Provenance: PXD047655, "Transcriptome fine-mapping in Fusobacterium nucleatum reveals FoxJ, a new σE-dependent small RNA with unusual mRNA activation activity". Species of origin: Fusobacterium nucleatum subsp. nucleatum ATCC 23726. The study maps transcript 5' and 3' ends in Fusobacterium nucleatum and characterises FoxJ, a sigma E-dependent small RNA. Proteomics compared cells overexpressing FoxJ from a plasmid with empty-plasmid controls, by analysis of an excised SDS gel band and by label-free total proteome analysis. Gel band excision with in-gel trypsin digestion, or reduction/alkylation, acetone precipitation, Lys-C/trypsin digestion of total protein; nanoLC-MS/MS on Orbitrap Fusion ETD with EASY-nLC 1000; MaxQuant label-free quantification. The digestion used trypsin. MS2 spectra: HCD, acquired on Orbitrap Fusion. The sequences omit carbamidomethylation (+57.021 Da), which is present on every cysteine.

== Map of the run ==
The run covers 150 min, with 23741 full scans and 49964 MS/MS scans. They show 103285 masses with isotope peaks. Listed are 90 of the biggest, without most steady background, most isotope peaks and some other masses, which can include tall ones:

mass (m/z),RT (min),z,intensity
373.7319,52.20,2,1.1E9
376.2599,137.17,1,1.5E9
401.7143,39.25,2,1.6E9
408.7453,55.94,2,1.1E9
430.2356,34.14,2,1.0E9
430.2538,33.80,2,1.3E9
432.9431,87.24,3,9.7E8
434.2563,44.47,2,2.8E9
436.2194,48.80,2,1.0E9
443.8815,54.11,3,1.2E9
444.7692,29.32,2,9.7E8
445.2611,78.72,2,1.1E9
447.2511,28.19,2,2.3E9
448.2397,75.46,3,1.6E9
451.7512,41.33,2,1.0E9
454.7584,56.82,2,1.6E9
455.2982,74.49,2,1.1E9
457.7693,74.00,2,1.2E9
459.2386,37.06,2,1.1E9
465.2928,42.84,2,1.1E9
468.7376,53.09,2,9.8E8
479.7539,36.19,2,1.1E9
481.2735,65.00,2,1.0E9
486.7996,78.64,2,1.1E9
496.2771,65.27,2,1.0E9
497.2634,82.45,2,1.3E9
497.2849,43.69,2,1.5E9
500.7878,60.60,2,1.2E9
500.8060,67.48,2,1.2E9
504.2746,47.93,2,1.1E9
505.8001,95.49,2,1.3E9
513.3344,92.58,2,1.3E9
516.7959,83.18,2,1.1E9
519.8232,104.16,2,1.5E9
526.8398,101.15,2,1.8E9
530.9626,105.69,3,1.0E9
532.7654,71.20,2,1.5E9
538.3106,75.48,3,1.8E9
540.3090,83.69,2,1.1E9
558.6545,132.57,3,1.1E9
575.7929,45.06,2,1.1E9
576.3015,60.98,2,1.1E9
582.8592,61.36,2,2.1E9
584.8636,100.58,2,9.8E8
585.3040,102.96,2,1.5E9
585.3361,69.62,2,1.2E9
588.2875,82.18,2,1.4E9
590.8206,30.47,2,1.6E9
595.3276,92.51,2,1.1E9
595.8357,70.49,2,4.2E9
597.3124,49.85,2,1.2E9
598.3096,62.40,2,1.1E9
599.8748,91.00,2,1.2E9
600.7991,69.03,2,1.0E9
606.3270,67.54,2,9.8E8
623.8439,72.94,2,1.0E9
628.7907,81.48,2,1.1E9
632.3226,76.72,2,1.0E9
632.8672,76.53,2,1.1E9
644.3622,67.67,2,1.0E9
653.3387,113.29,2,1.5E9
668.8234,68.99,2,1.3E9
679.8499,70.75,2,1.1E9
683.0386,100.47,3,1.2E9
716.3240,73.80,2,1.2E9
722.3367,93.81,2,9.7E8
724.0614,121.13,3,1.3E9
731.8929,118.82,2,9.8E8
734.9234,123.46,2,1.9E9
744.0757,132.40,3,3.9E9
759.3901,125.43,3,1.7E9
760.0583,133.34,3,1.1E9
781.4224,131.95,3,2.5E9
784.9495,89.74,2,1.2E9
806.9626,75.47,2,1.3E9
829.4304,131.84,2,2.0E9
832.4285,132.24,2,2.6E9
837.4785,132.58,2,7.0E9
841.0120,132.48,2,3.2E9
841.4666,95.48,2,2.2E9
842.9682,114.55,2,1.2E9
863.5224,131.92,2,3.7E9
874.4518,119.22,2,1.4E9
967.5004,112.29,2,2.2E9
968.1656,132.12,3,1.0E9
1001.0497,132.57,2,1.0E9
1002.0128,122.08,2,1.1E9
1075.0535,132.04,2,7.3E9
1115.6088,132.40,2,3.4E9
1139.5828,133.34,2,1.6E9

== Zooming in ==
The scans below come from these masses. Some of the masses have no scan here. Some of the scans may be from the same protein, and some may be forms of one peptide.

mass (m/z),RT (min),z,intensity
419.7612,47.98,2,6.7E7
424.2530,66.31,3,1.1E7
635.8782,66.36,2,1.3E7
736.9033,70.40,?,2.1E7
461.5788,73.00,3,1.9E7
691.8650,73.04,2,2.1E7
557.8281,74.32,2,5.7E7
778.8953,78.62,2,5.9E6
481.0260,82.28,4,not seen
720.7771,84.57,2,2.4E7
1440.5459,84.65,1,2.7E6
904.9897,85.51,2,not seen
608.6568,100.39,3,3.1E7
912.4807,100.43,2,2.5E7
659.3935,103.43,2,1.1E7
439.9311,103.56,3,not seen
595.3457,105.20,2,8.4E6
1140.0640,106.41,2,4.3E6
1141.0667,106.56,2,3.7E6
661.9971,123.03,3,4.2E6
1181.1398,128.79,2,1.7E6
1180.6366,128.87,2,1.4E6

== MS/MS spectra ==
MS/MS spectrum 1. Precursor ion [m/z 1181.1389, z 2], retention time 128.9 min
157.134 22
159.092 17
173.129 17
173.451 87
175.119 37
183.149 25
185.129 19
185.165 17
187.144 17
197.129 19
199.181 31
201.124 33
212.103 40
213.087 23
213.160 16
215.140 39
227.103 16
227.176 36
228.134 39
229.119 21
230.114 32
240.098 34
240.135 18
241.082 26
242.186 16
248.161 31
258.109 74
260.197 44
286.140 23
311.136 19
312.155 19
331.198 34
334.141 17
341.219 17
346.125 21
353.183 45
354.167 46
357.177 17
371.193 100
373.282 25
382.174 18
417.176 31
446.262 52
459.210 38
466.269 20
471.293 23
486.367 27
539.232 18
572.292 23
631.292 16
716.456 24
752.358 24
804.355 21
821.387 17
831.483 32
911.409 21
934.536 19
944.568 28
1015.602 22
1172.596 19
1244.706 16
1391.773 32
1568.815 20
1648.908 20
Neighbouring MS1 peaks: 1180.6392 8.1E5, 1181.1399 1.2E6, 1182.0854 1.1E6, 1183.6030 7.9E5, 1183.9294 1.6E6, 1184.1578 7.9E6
Fragment matches: 260.197 = y2 +LK | 373.282 = y3 +I | 486.367 = y4 +I | 716.456 = y6 +TE | 831.483 = y7 +D | 944.568 = y8 +I | 1015.602 = y9 +A | 1244.706 = y11 +QT | 1391.773 = y12 +F | 1648.908 = y15 +GSL | 258.109 = b2 +QE | 371.193 = b3 +L | 242.186 = y2-H2O | 240.098 = b2-H2O | 241.082 = b2-NH3 | 353.183 = b3-H2O | 354.167 = b3-NH3 | 466.269 = b4-H2O | 752.358 = b7-NH3 | 230.114 = a2 | 341.219 = int. LLN | 346.125 = int. DTE | 459.210 = int. IDTE
Candidate peptides: {"QELLNNGSLFQTAIDTEIILK via the M+1 peak": 0.70, "QELLNN[Deamidated]GSLFQTAIDTEIILK": 0.20, "QELLN[Deamidated]NGSLFQTAIDTEIILK": 0.05}
A deamidated peptide is hard to tell from a heavier isotope of the unmodified one.
From: Amidophosphoribosyltransferase (purF, D5RA29)

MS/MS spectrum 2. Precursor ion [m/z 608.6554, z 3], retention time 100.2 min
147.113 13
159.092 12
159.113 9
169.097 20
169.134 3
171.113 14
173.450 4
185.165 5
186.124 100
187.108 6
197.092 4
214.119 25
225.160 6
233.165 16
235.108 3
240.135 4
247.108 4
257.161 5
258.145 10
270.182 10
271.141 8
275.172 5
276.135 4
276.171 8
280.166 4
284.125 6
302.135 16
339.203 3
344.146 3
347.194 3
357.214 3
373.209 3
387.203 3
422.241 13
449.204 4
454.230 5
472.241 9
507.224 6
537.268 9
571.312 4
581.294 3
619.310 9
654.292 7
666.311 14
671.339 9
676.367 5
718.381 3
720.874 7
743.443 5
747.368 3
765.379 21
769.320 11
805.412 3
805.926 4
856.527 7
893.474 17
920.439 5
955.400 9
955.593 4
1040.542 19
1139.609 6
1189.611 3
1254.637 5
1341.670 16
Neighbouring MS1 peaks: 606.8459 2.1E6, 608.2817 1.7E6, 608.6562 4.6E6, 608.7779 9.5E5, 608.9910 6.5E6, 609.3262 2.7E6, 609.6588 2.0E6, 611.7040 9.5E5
Fragment matches: 147.113 = y1 +K | 275.172 = y2 +Q | 422.241 = y3 +F | 537.268 = y4 +D | 666.311 = y5 +E | 765.379 = y6 +V | 893.474 = y7 +K | 1040.542 = y8 +F | 1139.609 = y9 +V | 1254.637 = y10 +D | 1341.670 = y11 +S | 671.339 = y11²⁺ | 720.874 = y12²⁺ +V | 805.926 = y14²⁺ +GL | 214.119 = b2 +NV | 271.141 = b3 +G | 257.161 = y2-H2O | 258.145 = y2-NH3 | 747.368 = y6-H2O | 619.310 = y10-NH3²⁺ | 197.092 = b2-NH3 | 571.312 = b11-NH3²⁺ | 186.124 = a2 | 159.113 = int. VS-CO | 169.097 = int. VS-H2O | 171.113 = int. GL | 187.108 = int. VS | 270.182 = int. VGL | 276.135 = int. FQ | 276.171 = int. FK | 284.125 = int. VSD-H2O | 302.135 = int. VSD | 339.203 = int. KVE-H2O | 344.146 = int. VED | 357.214 = int. KVE | 449.204 = int. SDVF | 472.241 = int. KVED
Candidate peptides: {"NVGLVSDVFKVEDFQK": 0.99}
From: Amidophosphoribosyltransferase (purF, D5RA29)

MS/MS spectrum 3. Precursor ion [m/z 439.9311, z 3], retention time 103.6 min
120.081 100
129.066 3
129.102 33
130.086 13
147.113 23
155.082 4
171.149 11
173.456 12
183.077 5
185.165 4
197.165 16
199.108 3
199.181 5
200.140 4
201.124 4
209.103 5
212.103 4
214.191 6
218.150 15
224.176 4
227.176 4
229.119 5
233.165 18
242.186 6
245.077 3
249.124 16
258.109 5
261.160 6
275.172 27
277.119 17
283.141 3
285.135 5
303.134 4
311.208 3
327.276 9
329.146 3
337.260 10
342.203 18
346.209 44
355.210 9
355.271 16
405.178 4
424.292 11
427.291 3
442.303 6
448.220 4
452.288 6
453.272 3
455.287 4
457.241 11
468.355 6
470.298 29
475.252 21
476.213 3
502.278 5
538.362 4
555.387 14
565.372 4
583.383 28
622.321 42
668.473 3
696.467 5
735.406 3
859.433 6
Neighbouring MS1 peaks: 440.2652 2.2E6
Fragment matches: 147.113 = y1 +K | 218.150 = y2 +A | 275.172 = y3 +G | 346.209 = y4 +A | 475.252 = y5 +E | 622.321 = y6 +F | 735.406 = y7 +L | 242.186 = b2 +KL | 355.271 = b3 +I | 470.298 = b4 +D | 583.383 = b5 +I | 696.467 = b6 +L | 129.102 = y1-H2O | 130.086 = y1-NH3 | 200.140 = y2-H2O | 201.124 = y2-NH3 | 457.241 = y5-H2O | 224.176 = b2-H2O | 337.260 = b3-H2O | 452.288 = b4-H2O | 453.272 = b4-NH3 | 565.372 = b5-H2O | 214.191 = a2 | 327.276 = a3 | 442.303 = a4 | 555.387 = a5 | 668.473 = a6 | 129.066 = int. AG | 199.181 = int. LI-CO | 227.176 = int. LI | 229.119 = int. ID | 233.165 = int. LF-CO | 249.124 = int. FE-CO | 258.109 = int. EAG | 261.160 = int. LF | 277.119 = int. FE | 329.146 = int. EAGA | 342.203 = int. LID | 405.178 = int. FEAG | 455.287 = int. LIDI | 120.081 = imm. F
Candidate peptides: {"KLIDILFEAGAK": 0.99}
From: Amidophosphoribosyltransferase (purF, D5RA29)

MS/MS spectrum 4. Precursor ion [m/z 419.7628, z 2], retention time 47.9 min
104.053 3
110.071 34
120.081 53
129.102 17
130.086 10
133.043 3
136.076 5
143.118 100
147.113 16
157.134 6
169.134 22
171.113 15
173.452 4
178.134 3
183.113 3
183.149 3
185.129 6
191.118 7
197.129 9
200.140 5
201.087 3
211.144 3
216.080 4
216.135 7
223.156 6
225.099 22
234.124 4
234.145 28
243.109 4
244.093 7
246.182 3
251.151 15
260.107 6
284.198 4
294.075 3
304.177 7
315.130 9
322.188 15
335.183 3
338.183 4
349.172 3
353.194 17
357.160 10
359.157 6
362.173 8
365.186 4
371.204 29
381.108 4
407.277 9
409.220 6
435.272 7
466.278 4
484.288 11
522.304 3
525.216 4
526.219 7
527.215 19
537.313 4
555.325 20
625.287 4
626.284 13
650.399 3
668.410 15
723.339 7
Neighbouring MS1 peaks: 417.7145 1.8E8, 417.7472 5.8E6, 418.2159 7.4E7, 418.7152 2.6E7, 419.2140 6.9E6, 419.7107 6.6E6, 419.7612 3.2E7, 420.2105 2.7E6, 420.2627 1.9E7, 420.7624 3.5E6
Fragment matches: 147.113 = y1 +K | 234.145 = y2 +S | 371.204 = y3 +H | 484.288 = y4 +L | 555.325 = y5 +A | 668.410 = y6 +L | 171.113 = b2 +GI | 284.198 = b3 +L | 129.102 = y1-H2O | 130.086 = y1-NH3 | 216.135 = y2-H2O | 353.194 = y3-H2O | 466.278 = y4-H2O | 537.313 = y5-H2O | 650.399 = y6-H2O | 143.118 = a2 | 157.134 = int. LA-CO | 185.129 = int. LA | 223.156 = int. LH-CO | 225.099 = int. HS | 251.151 = int. LH | 322.188 = int. ALH | 338.183 = int. LHS | 409.220 = int. ALHS | 435.272 = int. LALH | 110.071 = imm. H
Candidate peptides: {"GILALHSK": 0.99}
From: Amidophosphoribosyltransferase (purF, D5RA29)

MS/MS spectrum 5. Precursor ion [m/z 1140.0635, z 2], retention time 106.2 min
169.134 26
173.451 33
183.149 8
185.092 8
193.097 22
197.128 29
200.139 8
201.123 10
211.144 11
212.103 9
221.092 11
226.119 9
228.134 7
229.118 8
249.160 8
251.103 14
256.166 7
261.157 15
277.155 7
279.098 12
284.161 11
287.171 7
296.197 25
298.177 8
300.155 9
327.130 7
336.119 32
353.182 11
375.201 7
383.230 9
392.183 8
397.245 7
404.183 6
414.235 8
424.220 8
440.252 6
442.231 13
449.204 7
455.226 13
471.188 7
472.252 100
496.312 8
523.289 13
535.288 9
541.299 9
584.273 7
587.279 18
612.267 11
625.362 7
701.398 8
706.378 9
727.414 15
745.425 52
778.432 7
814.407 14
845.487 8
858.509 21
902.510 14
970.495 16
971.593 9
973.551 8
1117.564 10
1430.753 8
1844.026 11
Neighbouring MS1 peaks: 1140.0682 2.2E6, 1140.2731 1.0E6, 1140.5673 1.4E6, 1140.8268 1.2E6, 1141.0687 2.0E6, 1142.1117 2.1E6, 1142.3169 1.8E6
Fragment matches: 261.157 = y2 +NK | 375.201 = y3 +N | 472.252 = y4 +P | 587.279 = y5 +D | 814.407 = y7 +NI | 970.495 = y9 +GV | 1117.564 = y10 +F | 442.231 = b5 | 541.299 = b6 +V | 455.226 = y4-NH3 | 424.220 = b5-H2O | 523.289 = b6-H2O | 414.235 = a5 | 284.161 = int. SPV | 296.197 = int. PVV | 327.130 = int. DPN | 383.230 = int. SPVV
Candidate peptides: {"SASPVVIEESYFGVNIDPNNK": 0.90}
From: Amidophosphoribosyltransferase (purF, D5RA29)

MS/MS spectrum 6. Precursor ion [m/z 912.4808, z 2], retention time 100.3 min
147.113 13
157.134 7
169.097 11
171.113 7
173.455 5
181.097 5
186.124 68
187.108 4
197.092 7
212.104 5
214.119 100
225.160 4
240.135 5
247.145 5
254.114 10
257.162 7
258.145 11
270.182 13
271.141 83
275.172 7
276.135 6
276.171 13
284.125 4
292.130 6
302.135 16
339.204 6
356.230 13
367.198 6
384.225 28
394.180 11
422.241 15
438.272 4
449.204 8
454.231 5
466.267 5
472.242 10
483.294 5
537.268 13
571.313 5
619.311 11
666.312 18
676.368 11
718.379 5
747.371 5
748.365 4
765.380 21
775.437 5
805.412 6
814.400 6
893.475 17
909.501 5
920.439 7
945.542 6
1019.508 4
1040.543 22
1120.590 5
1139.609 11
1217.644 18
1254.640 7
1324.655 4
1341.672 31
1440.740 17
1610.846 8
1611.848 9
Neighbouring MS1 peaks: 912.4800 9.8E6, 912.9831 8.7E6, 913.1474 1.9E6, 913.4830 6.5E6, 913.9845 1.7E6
The same neutral mass as scan 2, at another charge and at about the same time. Shared peaks include scan 2's y4, y5, y6, y7, y8, y9, y10 and y11.
Fragment matches: 147.113 = y1 +K | 275.172 = y2 +Q | 422.241 = y3 +F | 537.268 = y4 +D | 666.312 = y5 +E | 765.380 = y6 +V | 893.475 = y7 +K | 1040.543 = y8 +F | 1139.609 = y9 +V | 1254.640 = y10 +D | 1341.672 = y11 +S | 1440.740 = y12 +V | 1610.846 = y14 +GL | 214.119 = b2 +NV | 271.141 = b3 +G | 384.225 = b4 +L | 483.294 = b5 +V | 257.162 = y2-H2O | 258.145 = y2-NH3 | 747.371 = y6-H2O | 619.311 = y10-NH3²⁺ | 1324.655 = y11-NH3 | 197.092 = b2-NH3 | 254.114 = b3-NH3 | 367.198 = b4-NH3 | 466.267 = b5-NH3 | 571.313 = b11-NH3²⁺ | 186.124 = a2 | 356.230 = a4 | 169.097 = int. VS-H2O | 171.113 = int. GL | 187.108 = int. VS | 247.145 = int. VF | 270.182 = int. VGL | 276.135 = int. FQ | 276.171 = int. FK | 284.125 = int. VSD-H2O | 302.135 = int. VSD | 449.204 = int. SDVF | 472.242 = int. KVED | 1611.848 = y14 M+1
Candidate peptides: {"NVGLVSDVFKVEDFQK": 0.99}
From: Amidophosphoribosyltransferase (purF, D5RA29)

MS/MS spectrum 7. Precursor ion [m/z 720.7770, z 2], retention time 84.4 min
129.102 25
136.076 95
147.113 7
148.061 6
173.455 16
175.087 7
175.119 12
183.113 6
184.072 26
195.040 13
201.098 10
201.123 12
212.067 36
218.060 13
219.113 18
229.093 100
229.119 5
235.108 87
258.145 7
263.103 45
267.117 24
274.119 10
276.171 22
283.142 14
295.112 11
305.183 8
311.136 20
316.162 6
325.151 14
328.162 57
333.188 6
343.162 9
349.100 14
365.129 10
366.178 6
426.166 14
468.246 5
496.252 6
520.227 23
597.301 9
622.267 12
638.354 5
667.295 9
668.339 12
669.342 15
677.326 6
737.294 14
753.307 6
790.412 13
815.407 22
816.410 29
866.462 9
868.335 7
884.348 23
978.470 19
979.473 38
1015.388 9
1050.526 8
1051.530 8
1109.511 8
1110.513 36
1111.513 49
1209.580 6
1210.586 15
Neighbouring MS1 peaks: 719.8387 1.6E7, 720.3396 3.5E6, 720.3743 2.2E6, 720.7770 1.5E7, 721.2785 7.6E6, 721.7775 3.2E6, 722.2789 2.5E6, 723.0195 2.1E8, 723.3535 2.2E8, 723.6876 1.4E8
Fragment matches: 148.061 = y1 +E | 520.227 = y4 +KED | 667.295 = y5 +F | 884.348 = y7 +GC | 1015.388 = y8 +M | 263.103 = b2 +DF | 426.166 = b3 +Y | 235.108 = a2 | 349.100 = int. MGC | 365.129 = int. GCF | 136.076 = imm. Y
Candidate peptides: {"DFYMGCFKEDE": 0.99}
From: Amidophosphoribosyltransferase (purF, D5RA29)

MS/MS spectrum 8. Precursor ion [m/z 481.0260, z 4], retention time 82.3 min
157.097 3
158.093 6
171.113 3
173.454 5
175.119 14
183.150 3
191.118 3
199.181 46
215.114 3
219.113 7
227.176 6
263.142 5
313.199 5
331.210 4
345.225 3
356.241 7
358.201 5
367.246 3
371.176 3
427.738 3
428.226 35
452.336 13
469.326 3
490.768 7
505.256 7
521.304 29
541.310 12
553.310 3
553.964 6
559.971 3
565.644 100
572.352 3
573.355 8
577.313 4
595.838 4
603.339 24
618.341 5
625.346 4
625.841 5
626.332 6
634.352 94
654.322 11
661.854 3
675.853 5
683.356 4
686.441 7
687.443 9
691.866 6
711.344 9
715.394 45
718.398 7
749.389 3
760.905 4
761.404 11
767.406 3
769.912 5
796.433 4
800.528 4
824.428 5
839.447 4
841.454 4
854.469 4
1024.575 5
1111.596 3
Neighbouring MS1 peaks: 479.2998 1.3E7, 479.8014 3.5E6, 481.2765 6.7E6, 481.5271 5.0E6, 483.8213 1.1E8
Fragment matches: 175.119 = y1 +R | 345.225 = y3 +LG | 505.256 = y4 +C | 618.341 = y5 +L | 715.394 = y6 +P | 358.201 = y6²⁺ | 521.304 = y9²⁺ +GLR | 634.352 = y11²⁺ +PE | 691.866 = y12²⁺ +D | 769.912 = y13²⁺ +R | 565.644 = y15³⁺ +GV | 603.339 = y16³⁺ +I | 227.176 = b2 +LI | 158.093 = y1-NH3 | 215.114 = y2-NH3 | 854.469 = y7-NH3 | 427.738 = y7-NH3²⁺ | 1024.575 = y9-NH3 | 577.313 = y10-NH3²⁺ | 625.346 = y11-H2O²⁺ | 625.841 = y11-NH3²⁺ | 683.356 = y12-NH3²⁺ | 760.905 = y13-H2O²⁺ | 761.404 = y13-NH3²⁺ | 839.447 = y15-NH3²⁺ | 199.181 = a2 | 157.097 = int. GV | 171.113 = int. IG | 313.199 = int. GVR | 367.246 = int. LRP | 371.176 = int. PLC | 428.226 = int. GVRD | 553.310 = int. PEGLR
Candidate peptides: {"LIGVRDPEGLRPLCLGR": 0.99}
From: Amidophosphoribosyltransferase (purF, D5RA29)

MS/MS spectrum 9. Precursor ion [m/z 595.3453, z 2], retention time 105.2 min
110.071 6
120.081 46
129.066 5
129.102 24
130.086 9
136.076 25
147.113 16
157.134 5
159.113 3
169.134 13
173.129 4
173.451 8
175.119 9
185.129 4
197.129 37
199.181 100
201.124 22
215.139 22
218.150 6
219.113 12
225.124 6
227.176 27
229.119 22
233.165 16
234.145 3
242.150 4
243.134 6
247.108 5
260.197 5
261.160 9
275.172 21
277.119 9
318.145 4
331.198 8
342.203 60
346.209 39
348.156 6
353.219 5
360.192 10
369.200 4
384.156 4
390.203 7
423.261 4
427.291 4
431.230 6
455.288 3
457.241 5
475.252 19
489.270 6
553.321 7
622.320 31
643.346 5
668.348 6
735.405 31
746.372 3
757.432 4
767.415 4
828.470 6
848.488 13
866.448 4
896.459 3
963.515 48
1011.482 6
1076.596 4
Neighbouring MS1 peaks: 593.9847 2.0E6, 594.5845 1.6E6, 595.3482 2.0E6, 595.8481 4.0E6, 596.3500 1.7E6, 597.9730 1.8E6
Relative to scan 3, this peptide measures about 128.10 Da lighter. Recurring here: scan 3's y1, y2, y3, y4, y5, y6 and y7. Moved by the same mass: scan 3's b3 to 227.176 (b2 here), b4 to 342.203 (b3 here), b5 to 455.288 (b4 here).
Fragment matches: 147.113 = y1 +K | 218.150 = y2 +A | 275.172 = y3 +G | 346.209 = y4 +A | 475.252 = y5 +E | 622.320 = y6 +F | 735.405 = y7 +L | 848.488 = y8 +I | 963.515 = y9 +D | 1076.596 = y10 +I | 227.176 = b2 +LI | 342.203 = b3 +D | 455.288 = b4 +I | 129.102 = y1-H2O | 130.086 = y1-NH3 | 201.124 = y2-NH3 | 457.241 = y5-H2O | 199.181 = a2 | 427.291 = a4 | 129.066 = int. AG | 229.119 = int. ID | 233.165 = int. LF-CO | 261.160 = int. LF | 277.119 = int. FE | 348.156 = int. FEA | 390.203 = int. LFE | 489.270 = int. DILF | 120.081 = imm. F
Candidate peptides: {"LIDILFEAGAK": 0.99}
From: Amidophosphoribosyltransferase (purF, D5RA29)

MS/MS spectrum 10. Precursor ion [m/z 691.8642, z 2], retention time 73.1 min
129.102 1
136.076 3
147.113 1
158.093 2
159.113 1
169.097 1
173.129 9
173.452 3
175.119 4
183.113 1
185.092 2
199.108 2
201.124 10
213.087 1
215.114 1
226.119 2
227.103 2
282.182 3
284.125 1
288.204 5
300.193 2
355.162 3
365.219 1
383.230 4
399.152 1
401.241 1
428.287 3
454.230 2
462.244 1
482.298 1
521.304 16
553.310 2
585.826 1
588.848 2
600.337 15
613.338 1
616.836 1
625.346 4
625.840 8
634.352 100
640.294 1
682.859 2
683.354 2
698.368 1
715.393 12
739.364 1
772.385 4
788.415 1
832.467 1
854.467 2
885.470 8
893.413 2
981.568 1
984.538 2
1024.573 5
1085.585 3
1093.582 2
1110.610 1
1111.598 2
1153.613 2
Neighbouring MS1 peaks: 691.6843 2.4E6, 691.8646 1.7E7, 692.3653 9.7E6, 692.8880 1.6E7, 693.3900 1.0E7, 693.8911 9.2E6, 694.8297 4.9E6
Compared with scan 8, the neutral mass is about 538.36 Da lighter. The peaks in common include scan 8's y1, y6, y9²⁺ and y11²⁺.
Fragment matches: 175.119 = y1 +R | 715.393 = y6 | 521.304 = y9²⁺ +GLR | 585.826 = y10²⁺ +E | 634.352 = y11²⁺ +P | 213.087 = b2 +DP | 399.152 = b4 +EG | 158.093 = y1-NH3 | 215.114 = y2-NH3 | 698.368 = y6-NH3 | 854.467 = y7-NH3 | 1024.573 = y9-NH3 | 1153.613 = y10-NH3 | 625.346 = y11-H2O²⁺ | 625.840 = y11-NH3²⁺ | 185.092 = a2 | 682.859 = p-H2O²⁺ | 683.354 = p-NH3²⁺ | 199.108 = int. PE-CO | 227.103 = int. PE | 284.125 = int. PEG | 553.310 = int. PEGLR
Candidate peptides: {"DPEGLRPLCLGR": 0.99}
From: Amidophosphoribosyltransferase (purF, D5RA29)

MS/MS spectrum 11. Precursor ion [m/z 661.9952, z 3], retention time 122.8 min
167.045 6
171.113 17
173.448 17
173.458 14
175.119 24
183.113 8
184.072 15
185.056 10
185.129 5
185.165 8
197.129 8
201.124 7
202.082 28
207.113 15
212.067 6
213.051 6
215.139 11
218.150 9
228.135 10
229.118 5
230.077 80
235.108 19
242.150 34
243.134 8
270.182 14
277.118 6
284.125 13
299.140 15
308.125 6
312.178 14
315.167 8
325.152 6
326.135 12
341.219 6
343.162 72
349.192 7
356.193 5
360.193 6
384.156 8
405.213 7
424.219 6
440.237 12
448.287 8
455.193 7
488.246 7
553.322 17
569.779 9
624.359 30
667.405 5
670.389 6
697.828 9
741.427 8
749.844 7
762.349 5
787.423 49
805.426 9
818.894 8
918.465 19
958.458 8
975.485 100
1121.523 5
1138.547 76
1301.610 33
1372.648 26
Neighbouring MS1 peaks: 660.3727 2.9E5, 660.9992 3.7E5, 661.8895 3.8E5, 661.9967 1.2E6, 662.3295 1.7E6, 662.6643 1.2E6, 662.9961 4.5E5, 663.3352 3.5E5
Fragment matches: 175.119 = y1 +R | 312.178 = y2 +H | 440.237 = y3 +Q | 553.322 = y4 +L | 624.359 = y5 +A | 787.423 = y6 +Y | 918.465 = y7 +M | 975.485 = y8 +G | 488.246 = y8²⁺ | 1138.547 = y9 +Y | 569.779 = y9²⁺ | 1301.610 = y10 +Y | 1372.648 = y11 +A | 230.077 = b2 +ND | 343.162 = b3 +L | 958.458 = y8-NH3 | 1121.523 = y9-NH3 | 212.067 = b2-H2O | 213.051 = b2-NH3 | 325.152 = b3-H2O | 326.135 = b3-NH3 | 424.219 = b4-H2O | 202.082 = a2 | 315.167 = a3 | 171.113 = int. GI | 185.129 = int. IA | 201.124 = int. DL-CO | 207.113 = int. AY-CO | 229.118 = int. DL | 235.108 = int. AY | 242.150 = int. LQ | 270.182 = int. LVG | 341.219 = int. VGIA | 384.156 = int. YYG | 405.213 = int. GIAY | 455.193 = int. AYYG
Candidate peptides: {"NDLVGIAYYGMYALQHR": 0.99}
From: Amidophosphoribosyltransferase (purF, D5RA29)

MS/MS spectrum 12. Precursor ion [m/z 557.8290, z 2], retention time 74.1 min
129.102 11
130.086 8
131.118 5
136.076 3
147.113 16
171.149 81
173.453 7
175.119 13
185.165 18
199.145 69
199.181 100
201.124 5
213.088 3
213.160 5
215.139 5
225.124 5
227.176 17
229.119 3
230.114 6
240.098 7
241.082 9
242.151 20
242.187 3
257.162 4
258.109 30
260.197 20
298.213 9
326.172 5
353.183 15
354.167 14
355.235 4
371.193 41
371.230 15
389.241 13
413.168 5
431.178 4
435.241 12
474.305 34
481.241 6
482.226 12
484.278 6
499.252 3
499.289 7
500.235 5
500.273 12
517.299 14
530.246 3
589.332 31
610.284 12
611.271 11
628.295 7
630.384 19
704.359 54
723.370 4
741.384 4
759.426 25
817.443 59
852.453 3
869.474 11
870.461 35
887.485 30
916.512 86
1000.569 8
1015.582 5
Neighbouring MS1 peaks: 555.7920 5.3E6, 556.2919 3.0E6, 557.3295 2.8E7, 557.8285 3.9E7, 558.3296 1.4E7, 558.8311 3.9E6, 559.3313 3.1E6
Fragment matches: 175.119 = y1 +R | 474.305 = y4 +SIV | 589.332 = y5 +D | 704.359 = y6 +D | 817.443 = y7 +I | 916.512 = y8 +V | 1015.582 = y9 +V | 199.145 = b2 +VV | 298.213 = b3 +V | 257.162 = y2-NH3 | 499.289 = y9-H2O²⁺ | 171.149 = a2 | 185.165 = int. VI-CO | 201.124 = int. SI | 213.160 = int. VI | 229.119 = int. ID | 431.178 = int. IDDS
Candidate peptides: {"VVVIDDSIVR": 0.99}
From: Amidophosphoribosyltransferase (purF, D5RA29)
Probably mixed in: IIQELQELK, charge 2, m/z 557.33; its peaks: 147.113 = y1 | 227.176 = b2 | 260.197 = y2 | 355.235 = b3 | 389.241 = y3 | 484.278 = b4 | 517.299 = y4 | 630.384 = y5 | 759.426 = y6 | 887.485 = y7 | 1000.569 = y8

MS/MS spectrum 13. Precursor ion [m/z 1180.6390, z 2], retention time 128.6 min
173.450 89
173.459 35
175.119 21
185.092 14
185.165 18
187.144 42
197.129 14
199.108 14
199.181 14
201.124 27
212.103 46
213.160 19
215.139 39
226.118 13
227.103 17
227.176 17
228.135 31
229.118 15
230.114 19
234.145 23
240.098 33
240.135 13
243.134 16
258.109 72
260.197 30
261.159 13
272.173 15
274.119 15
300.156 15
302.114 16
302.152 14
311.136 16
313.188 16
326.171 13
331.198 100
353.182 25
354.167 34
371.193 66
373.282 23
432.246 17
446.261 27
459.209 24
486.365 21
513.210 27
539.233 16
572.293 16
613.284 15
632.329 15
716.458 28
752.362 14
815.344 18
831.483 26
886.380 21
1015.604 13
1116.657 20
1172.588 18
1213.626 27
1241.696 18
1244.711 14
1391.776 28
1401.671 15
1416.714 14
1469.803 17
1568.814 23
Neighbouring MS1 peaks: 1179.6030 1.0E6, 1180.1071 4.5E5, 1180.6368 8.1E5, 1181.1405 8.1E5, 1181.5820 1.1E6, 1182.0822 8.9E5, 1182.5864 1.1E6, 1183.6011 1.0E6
Fragment matches: 260.197 = y2 +LK | 373.282 = y3 +I | 486.365 = y4 +I | 716.458 = y6 +TE | 831.483 = y7 +D | 1015.604 = y9 +AI | 1116.657 = y10 +T | 1244.711 = y11 +Q | 1391.776 = y12 +F | 258.109 = b2 +QE | 371.193 = b3 +L | 1416.714 = b13 | 240.098 = b2-H2O | 353.182 = b3-H2O | 354.167 = b3-NH3 | 752.362 = b7-NH3 | 230.114 = a2 | 300.156 = int. AID | 459.209 = int. IDTE
Candidate peptides: {"QELLNNGSLFQTAIDTEIILK": 0.99}
From: Amidophosphoribosyltransferase (purF, D5RA29)

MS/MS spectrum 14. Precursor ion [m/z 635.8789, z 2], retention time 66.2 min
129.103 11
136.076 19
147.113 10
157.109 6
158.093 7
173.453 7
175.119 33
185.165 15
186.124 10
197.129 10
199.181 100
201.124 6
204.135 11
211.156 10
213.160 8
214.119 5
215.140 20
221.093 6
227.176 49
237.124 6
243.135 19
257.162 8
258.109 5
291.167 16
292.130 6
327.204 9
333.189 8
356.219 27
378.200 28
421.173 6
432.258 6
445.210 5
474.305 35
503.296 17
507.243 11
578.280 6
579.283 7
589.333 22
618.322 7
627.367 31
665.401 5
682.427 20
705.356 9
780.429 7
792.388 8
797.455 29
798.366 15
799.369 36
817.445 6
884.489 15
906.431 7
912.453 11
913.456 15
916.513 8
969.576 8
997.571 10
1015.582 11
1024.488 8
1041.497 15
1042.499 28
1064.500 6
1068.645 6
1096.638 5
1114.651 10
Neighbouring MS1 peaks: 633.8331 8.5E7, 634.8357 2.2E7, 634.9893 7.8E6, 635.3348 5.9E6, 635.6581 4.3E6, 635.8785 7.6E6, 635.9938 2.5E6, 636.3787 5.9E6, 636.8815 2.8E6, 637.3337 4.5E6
Compared with scan 12, the neutral mass is about 156.10 Da heavier. Shared peaks include scan 12's y1, y4, y5, y7, y8 and y9.
Fragment matches: 175.119 = y1 +R | 474.305 = y4 +SIV | 589.333 = y5 +D | 817.445 = y7 +ID | 916.513 = y8 +V | 1015.582 = y9 +V | 1114.651 = y10 +V | 682.427 = b6 | 797.455 = b7 +D | 884.489 = b8 +S | 997.571 = b9 +I | 1096.638 = b10 +V | 157.109 = y1-H2O | 158.093 = y1-NH3 | 257.162 = y2-NH3 | 665.401 = b6-NH3 | 780.429 = b7-NH3 | 969.576 = a9 | 1068.645 = a10 | 627.367 = p-NH3²⁺
Candidate peptides: {"RVVVIDDSIVR": 0.99}
From: Amidophosphoribosyltransferase (purF, D5RA29)

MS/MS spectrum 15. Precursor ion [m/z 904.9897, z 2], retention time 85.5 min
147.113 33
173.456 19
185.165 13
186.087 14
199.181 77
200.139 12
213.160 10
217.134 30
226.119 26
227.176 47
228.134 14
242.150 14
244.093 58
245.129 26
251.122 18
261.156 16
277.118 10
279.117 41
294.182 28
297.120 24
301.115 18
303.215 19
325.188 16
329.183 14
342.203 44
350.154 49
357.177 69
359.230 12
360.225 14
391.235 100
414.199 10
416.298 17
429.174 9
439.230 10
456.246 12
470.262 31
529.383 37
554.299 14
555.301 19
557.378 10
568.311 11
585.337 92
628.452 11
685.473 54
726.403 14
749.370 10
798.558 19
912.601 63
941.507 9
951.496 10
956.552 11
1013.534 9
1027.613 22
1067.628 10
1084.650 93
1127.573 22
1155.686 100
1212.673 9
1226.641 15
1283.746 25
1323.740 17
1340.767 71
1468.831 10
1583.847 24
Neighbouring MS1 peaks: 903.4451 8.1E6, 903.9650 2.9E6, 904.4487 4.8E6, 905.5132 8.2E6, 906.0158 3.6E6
Fragment matches: 147.113 = y1 +K | 261.156 = y2 +N | 360.225 = y3 +V | 585.337 = y5 +PQ | 941.507 = y8 +ENL | 1127.573 = y10 +GE | 1226.641 = y11 +V | 227.176 = b2 +LI | 342.203 = b3 +D | 470.262 = b5 +AG | 568.311 = y5-NH3 | 199.181 = a2 | 242.150 = int. AGI | 244.093 = int. DAG | 325.188 = int. NLP | 357.177 = int. ENL | 439.230 = int. PQVN
Candidate peptides: {"LIDAGIVGEENLPQVNK": 0.99}
From: Divalent metal cation transporter (HMPREF0397_1181, D5RD96)

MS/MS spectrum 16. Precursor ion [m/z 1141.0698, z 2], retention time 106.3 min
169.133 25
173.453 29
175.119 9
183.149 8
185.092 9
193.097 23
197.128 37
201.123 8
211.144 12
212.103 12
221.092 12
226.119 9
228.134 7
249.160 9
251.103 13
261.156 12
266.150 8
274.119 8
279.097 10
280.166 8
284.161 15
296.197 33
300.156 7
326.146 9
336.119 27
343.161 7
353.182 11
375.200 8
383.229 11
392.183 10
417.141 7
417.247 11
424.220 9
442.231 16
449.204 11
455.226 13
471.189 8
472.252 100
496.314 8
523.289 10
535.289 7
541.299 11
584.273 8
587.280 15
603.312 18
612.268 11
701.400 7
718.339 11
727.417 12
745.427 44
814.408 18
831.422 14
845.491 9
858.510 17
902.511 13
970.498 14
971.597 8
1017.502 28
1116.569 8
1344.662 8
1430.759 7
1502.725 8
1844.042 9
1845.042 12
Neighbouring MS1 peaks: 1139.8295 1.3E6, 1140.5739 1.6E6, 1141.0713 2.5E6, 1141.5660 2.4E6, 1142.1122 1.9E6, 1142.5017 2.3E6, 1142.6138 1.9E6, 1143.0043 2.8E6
Fragment matches: 261.156 = y2 +NK | 375.200 = y3 +N | 472.252 = y4 +P | 587.280 = y5 +D | 814.408 = y7 +NI | 970.498 = y9 +GV | 343.161 = b4 | 442.231 = b5 +V | 541.299 = b6 +V | 455.226 = y4-NH3 | 424.220 = b5-H2O | 523.289 = b6-H2O | 266.150 = int. SPV-H2O | 284.161 = int. SPV | 296.197 = int. PVV | 326.146 = int. PNN | 383.229 = int. SPVV
Candidate peptides: {"SASPVVIEESYFGVNIDPNNK via the M+2 peak": 0.99}
From: Amidophosphoribosyltransferase (purF, D5RA29)

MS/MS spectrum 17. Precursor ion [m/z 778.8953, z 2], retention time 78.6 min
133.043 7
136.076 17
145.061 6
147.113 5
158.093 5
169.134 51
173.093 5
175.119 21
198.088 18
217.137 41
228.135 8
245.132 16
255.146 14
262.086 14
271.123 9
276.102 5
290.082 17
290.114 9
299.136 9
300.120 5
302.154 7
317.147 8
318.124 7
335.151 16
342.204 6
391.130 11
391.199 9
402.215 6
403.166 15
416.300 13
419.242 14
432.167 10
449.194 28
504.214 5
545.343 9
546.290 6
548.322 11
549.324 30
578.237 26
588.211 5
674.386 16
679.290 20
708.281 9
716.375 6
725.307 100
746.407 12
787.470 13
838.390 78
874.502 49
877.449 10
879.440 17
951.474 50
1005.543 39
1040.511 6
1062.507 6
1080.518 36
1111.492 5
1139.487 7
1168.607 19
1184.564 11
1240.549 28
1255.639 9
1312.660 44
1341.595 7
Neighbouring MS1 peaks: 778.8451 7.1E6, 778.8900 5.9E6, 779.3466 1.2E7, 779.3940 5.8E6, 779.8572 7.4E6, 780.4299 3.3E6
Fragment matches: 147.113 = y1 +K | 416.300 = y3 +IR | 545.343 = y4 +E | 674.386 = y5 +E | 787.470 = y6 +I | 874.502 = y7 +S | 1005.543 = y8 +M | 1168.607 = y9 +Y | 1255.639 = y10 +S | 1312.660 = y11 +G | 245.132 = b2 +LM | 302.154 = b3 +G | 217.137 = a2 | 276.102 = int. MGS | 136.076 = imm. Y
Candidate peptides: {"LMGSYMSIEEIRK": 0.98}
From: Amidophosphoribosyltransferase (purF, D5RA29)

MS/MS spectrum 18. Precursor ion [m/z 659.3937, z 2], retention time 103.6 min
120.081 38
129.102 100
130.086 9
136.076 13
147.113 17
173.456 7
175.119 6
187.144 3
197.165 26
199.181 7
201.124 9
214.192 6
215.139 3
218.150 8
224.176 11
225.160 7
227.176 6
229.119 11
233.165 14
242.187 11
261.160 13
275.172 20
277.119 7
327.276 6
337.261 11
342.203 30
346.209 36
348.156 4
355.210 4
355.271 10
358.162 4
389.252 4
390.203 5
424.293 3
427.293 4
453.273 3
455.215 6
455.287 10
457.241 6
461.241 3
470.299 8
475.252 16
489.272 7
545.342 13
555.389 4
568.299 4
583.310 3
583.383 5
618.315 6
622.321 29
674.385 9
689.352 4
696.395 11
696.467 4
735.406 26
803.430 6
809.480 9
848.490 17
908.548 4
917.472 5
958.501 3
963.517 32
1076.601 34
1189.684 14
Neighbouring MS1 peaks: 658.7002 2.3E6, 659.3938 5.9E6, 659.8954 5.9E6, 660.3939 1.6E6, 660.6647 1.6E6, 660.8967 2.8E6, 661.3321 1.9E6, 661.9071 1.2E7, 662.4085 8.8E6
Same neutral mass as scan 3, in a different charge state and at about the same time. The peaks in common include that scan's b6, y1, y2, y3, y4, y5, y6 and y7.
Fragment matches: 147.113 = y1 +K | 218.150 = y2 +A | 275.172 = y3 +G | 346.209 = y4 +A | 475.252 = y5 +E | 622.321 = y6 +F | 735.406 = y7 +L | 848.490 = y8 +I | 963.517 = y9 +D | 1076.601 = y10 +I | 1189.684 = y11 +L | 242.187 = b2 +KL | 355.271 = b3 +I | 470.299 = b4 +D | 583.383 = b5 +I | 696.467 = b6 +L | 129.102 = y1-H2O | 130.086 = y1-NH3 | 201.124 = y2-NH3 | 457.241 = y5-H2O | 224.176 = b2-H2O | 225.160 = b2-NH3 | 337.261 = b3-H2O | 453.273 = b4-NH3 | 214.192 = a2 | 327.276 = a3 | 555.389 = a5 | 199.181 = int. LI-CO | 227.176 = int. LI | 229.119 = int. ID | 233.165 = int. LF-CO | 261.160 = int. LF | 277.119 = int. FE | 342.203 = int. LID | 348.156 = int. FEA | 390.203 = int. LFE | 455.287 = int. LIDI | 461.241 = int. LFEA | 489.272 = int. DILF | 120.081 = imm. F
Candidate peptides: {"KLIDILFEAGAK": 0.99}
From: Amidophosphoribosyltransferase (purF, D5RA29)
Probably mixed in: KPLEDIIVFNEEGVTIR, charge 3, m/z 658.03; its peaks: 175.119 = y1 | 389.252 = y3 | 545.342 = y5 | 583.310 = b5 | 674.385 = y6 | 696.395 = b6 | 803.430 = y7 | 809.480 = b7 | 908.548 = b8 | 917.472 = y8

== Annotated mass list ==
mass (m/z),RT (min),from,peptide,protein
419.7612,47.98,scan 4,GILALHSK,purF
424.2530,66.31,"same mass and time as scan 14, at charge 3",RVVVIDDSIVR,purF
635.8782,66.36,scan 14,RVVVIDDSIVR,purF
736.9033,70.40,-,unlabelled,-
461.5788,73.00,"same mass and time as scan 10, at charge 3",DPEGLRPLCLGR,purF
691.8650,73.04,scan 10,DPEGLRPLCLGR,purF
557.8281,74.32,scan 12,VVVIDDSIVR,purF
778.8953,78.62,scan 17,LMGSYMSIEEIRK,purF
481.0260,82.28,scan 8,LIGVRDPEGLRPLCLGR,purF
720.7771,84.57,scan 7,DFYMGCFKEDE,purF
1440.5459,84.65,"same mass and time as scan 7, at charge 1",DFYMGCFKEDE,purF
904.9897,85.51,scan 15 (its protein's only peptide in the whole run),LIDAGIVGEENLPQVNK,Divalent metal cation transporter (D5RD96) (rests on one peptide)
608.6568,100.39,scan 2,NVGLVSDVFKVEDFQK,purF
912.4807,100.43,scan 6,NVGLVSDVFKVEDFQK,purF
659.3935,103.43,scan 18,KLIDILFEAGAK,purF
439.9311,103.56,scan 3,KLIDILFEAGAK,purF
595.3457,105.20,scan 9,LIDILFEAGAK,purF
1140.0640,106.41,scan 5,SASPVVIEESYFGVNIDPNNK,purF
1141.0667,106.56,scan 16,SASPVVIEESYFGVNIDPNNK via the M+2 peak,purF
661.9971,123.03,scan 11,NDLVGIAYYGMYALQHR,purF
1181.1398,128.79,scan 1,QELLNNGSLFQTAIDTEIILK via the M+1 peak (uncertain),purF
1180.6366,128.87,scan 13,QELLNNGSLFQTAIDTEIILK,purF

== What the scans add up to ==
- Scans 1, 2, 3, 4, 5, 6, 7, 8, 9, 10, 11, 12, 13, 14, 16, 17 and 18: 13 peptides of Amidophosphoribosyltransferase (purF, D5RA29). These scans cover residues 2-9, 13-29, 54-69, 120-140, 175-191, 348-358, 364-375, 381-414 and 438-448 of its 448 residues.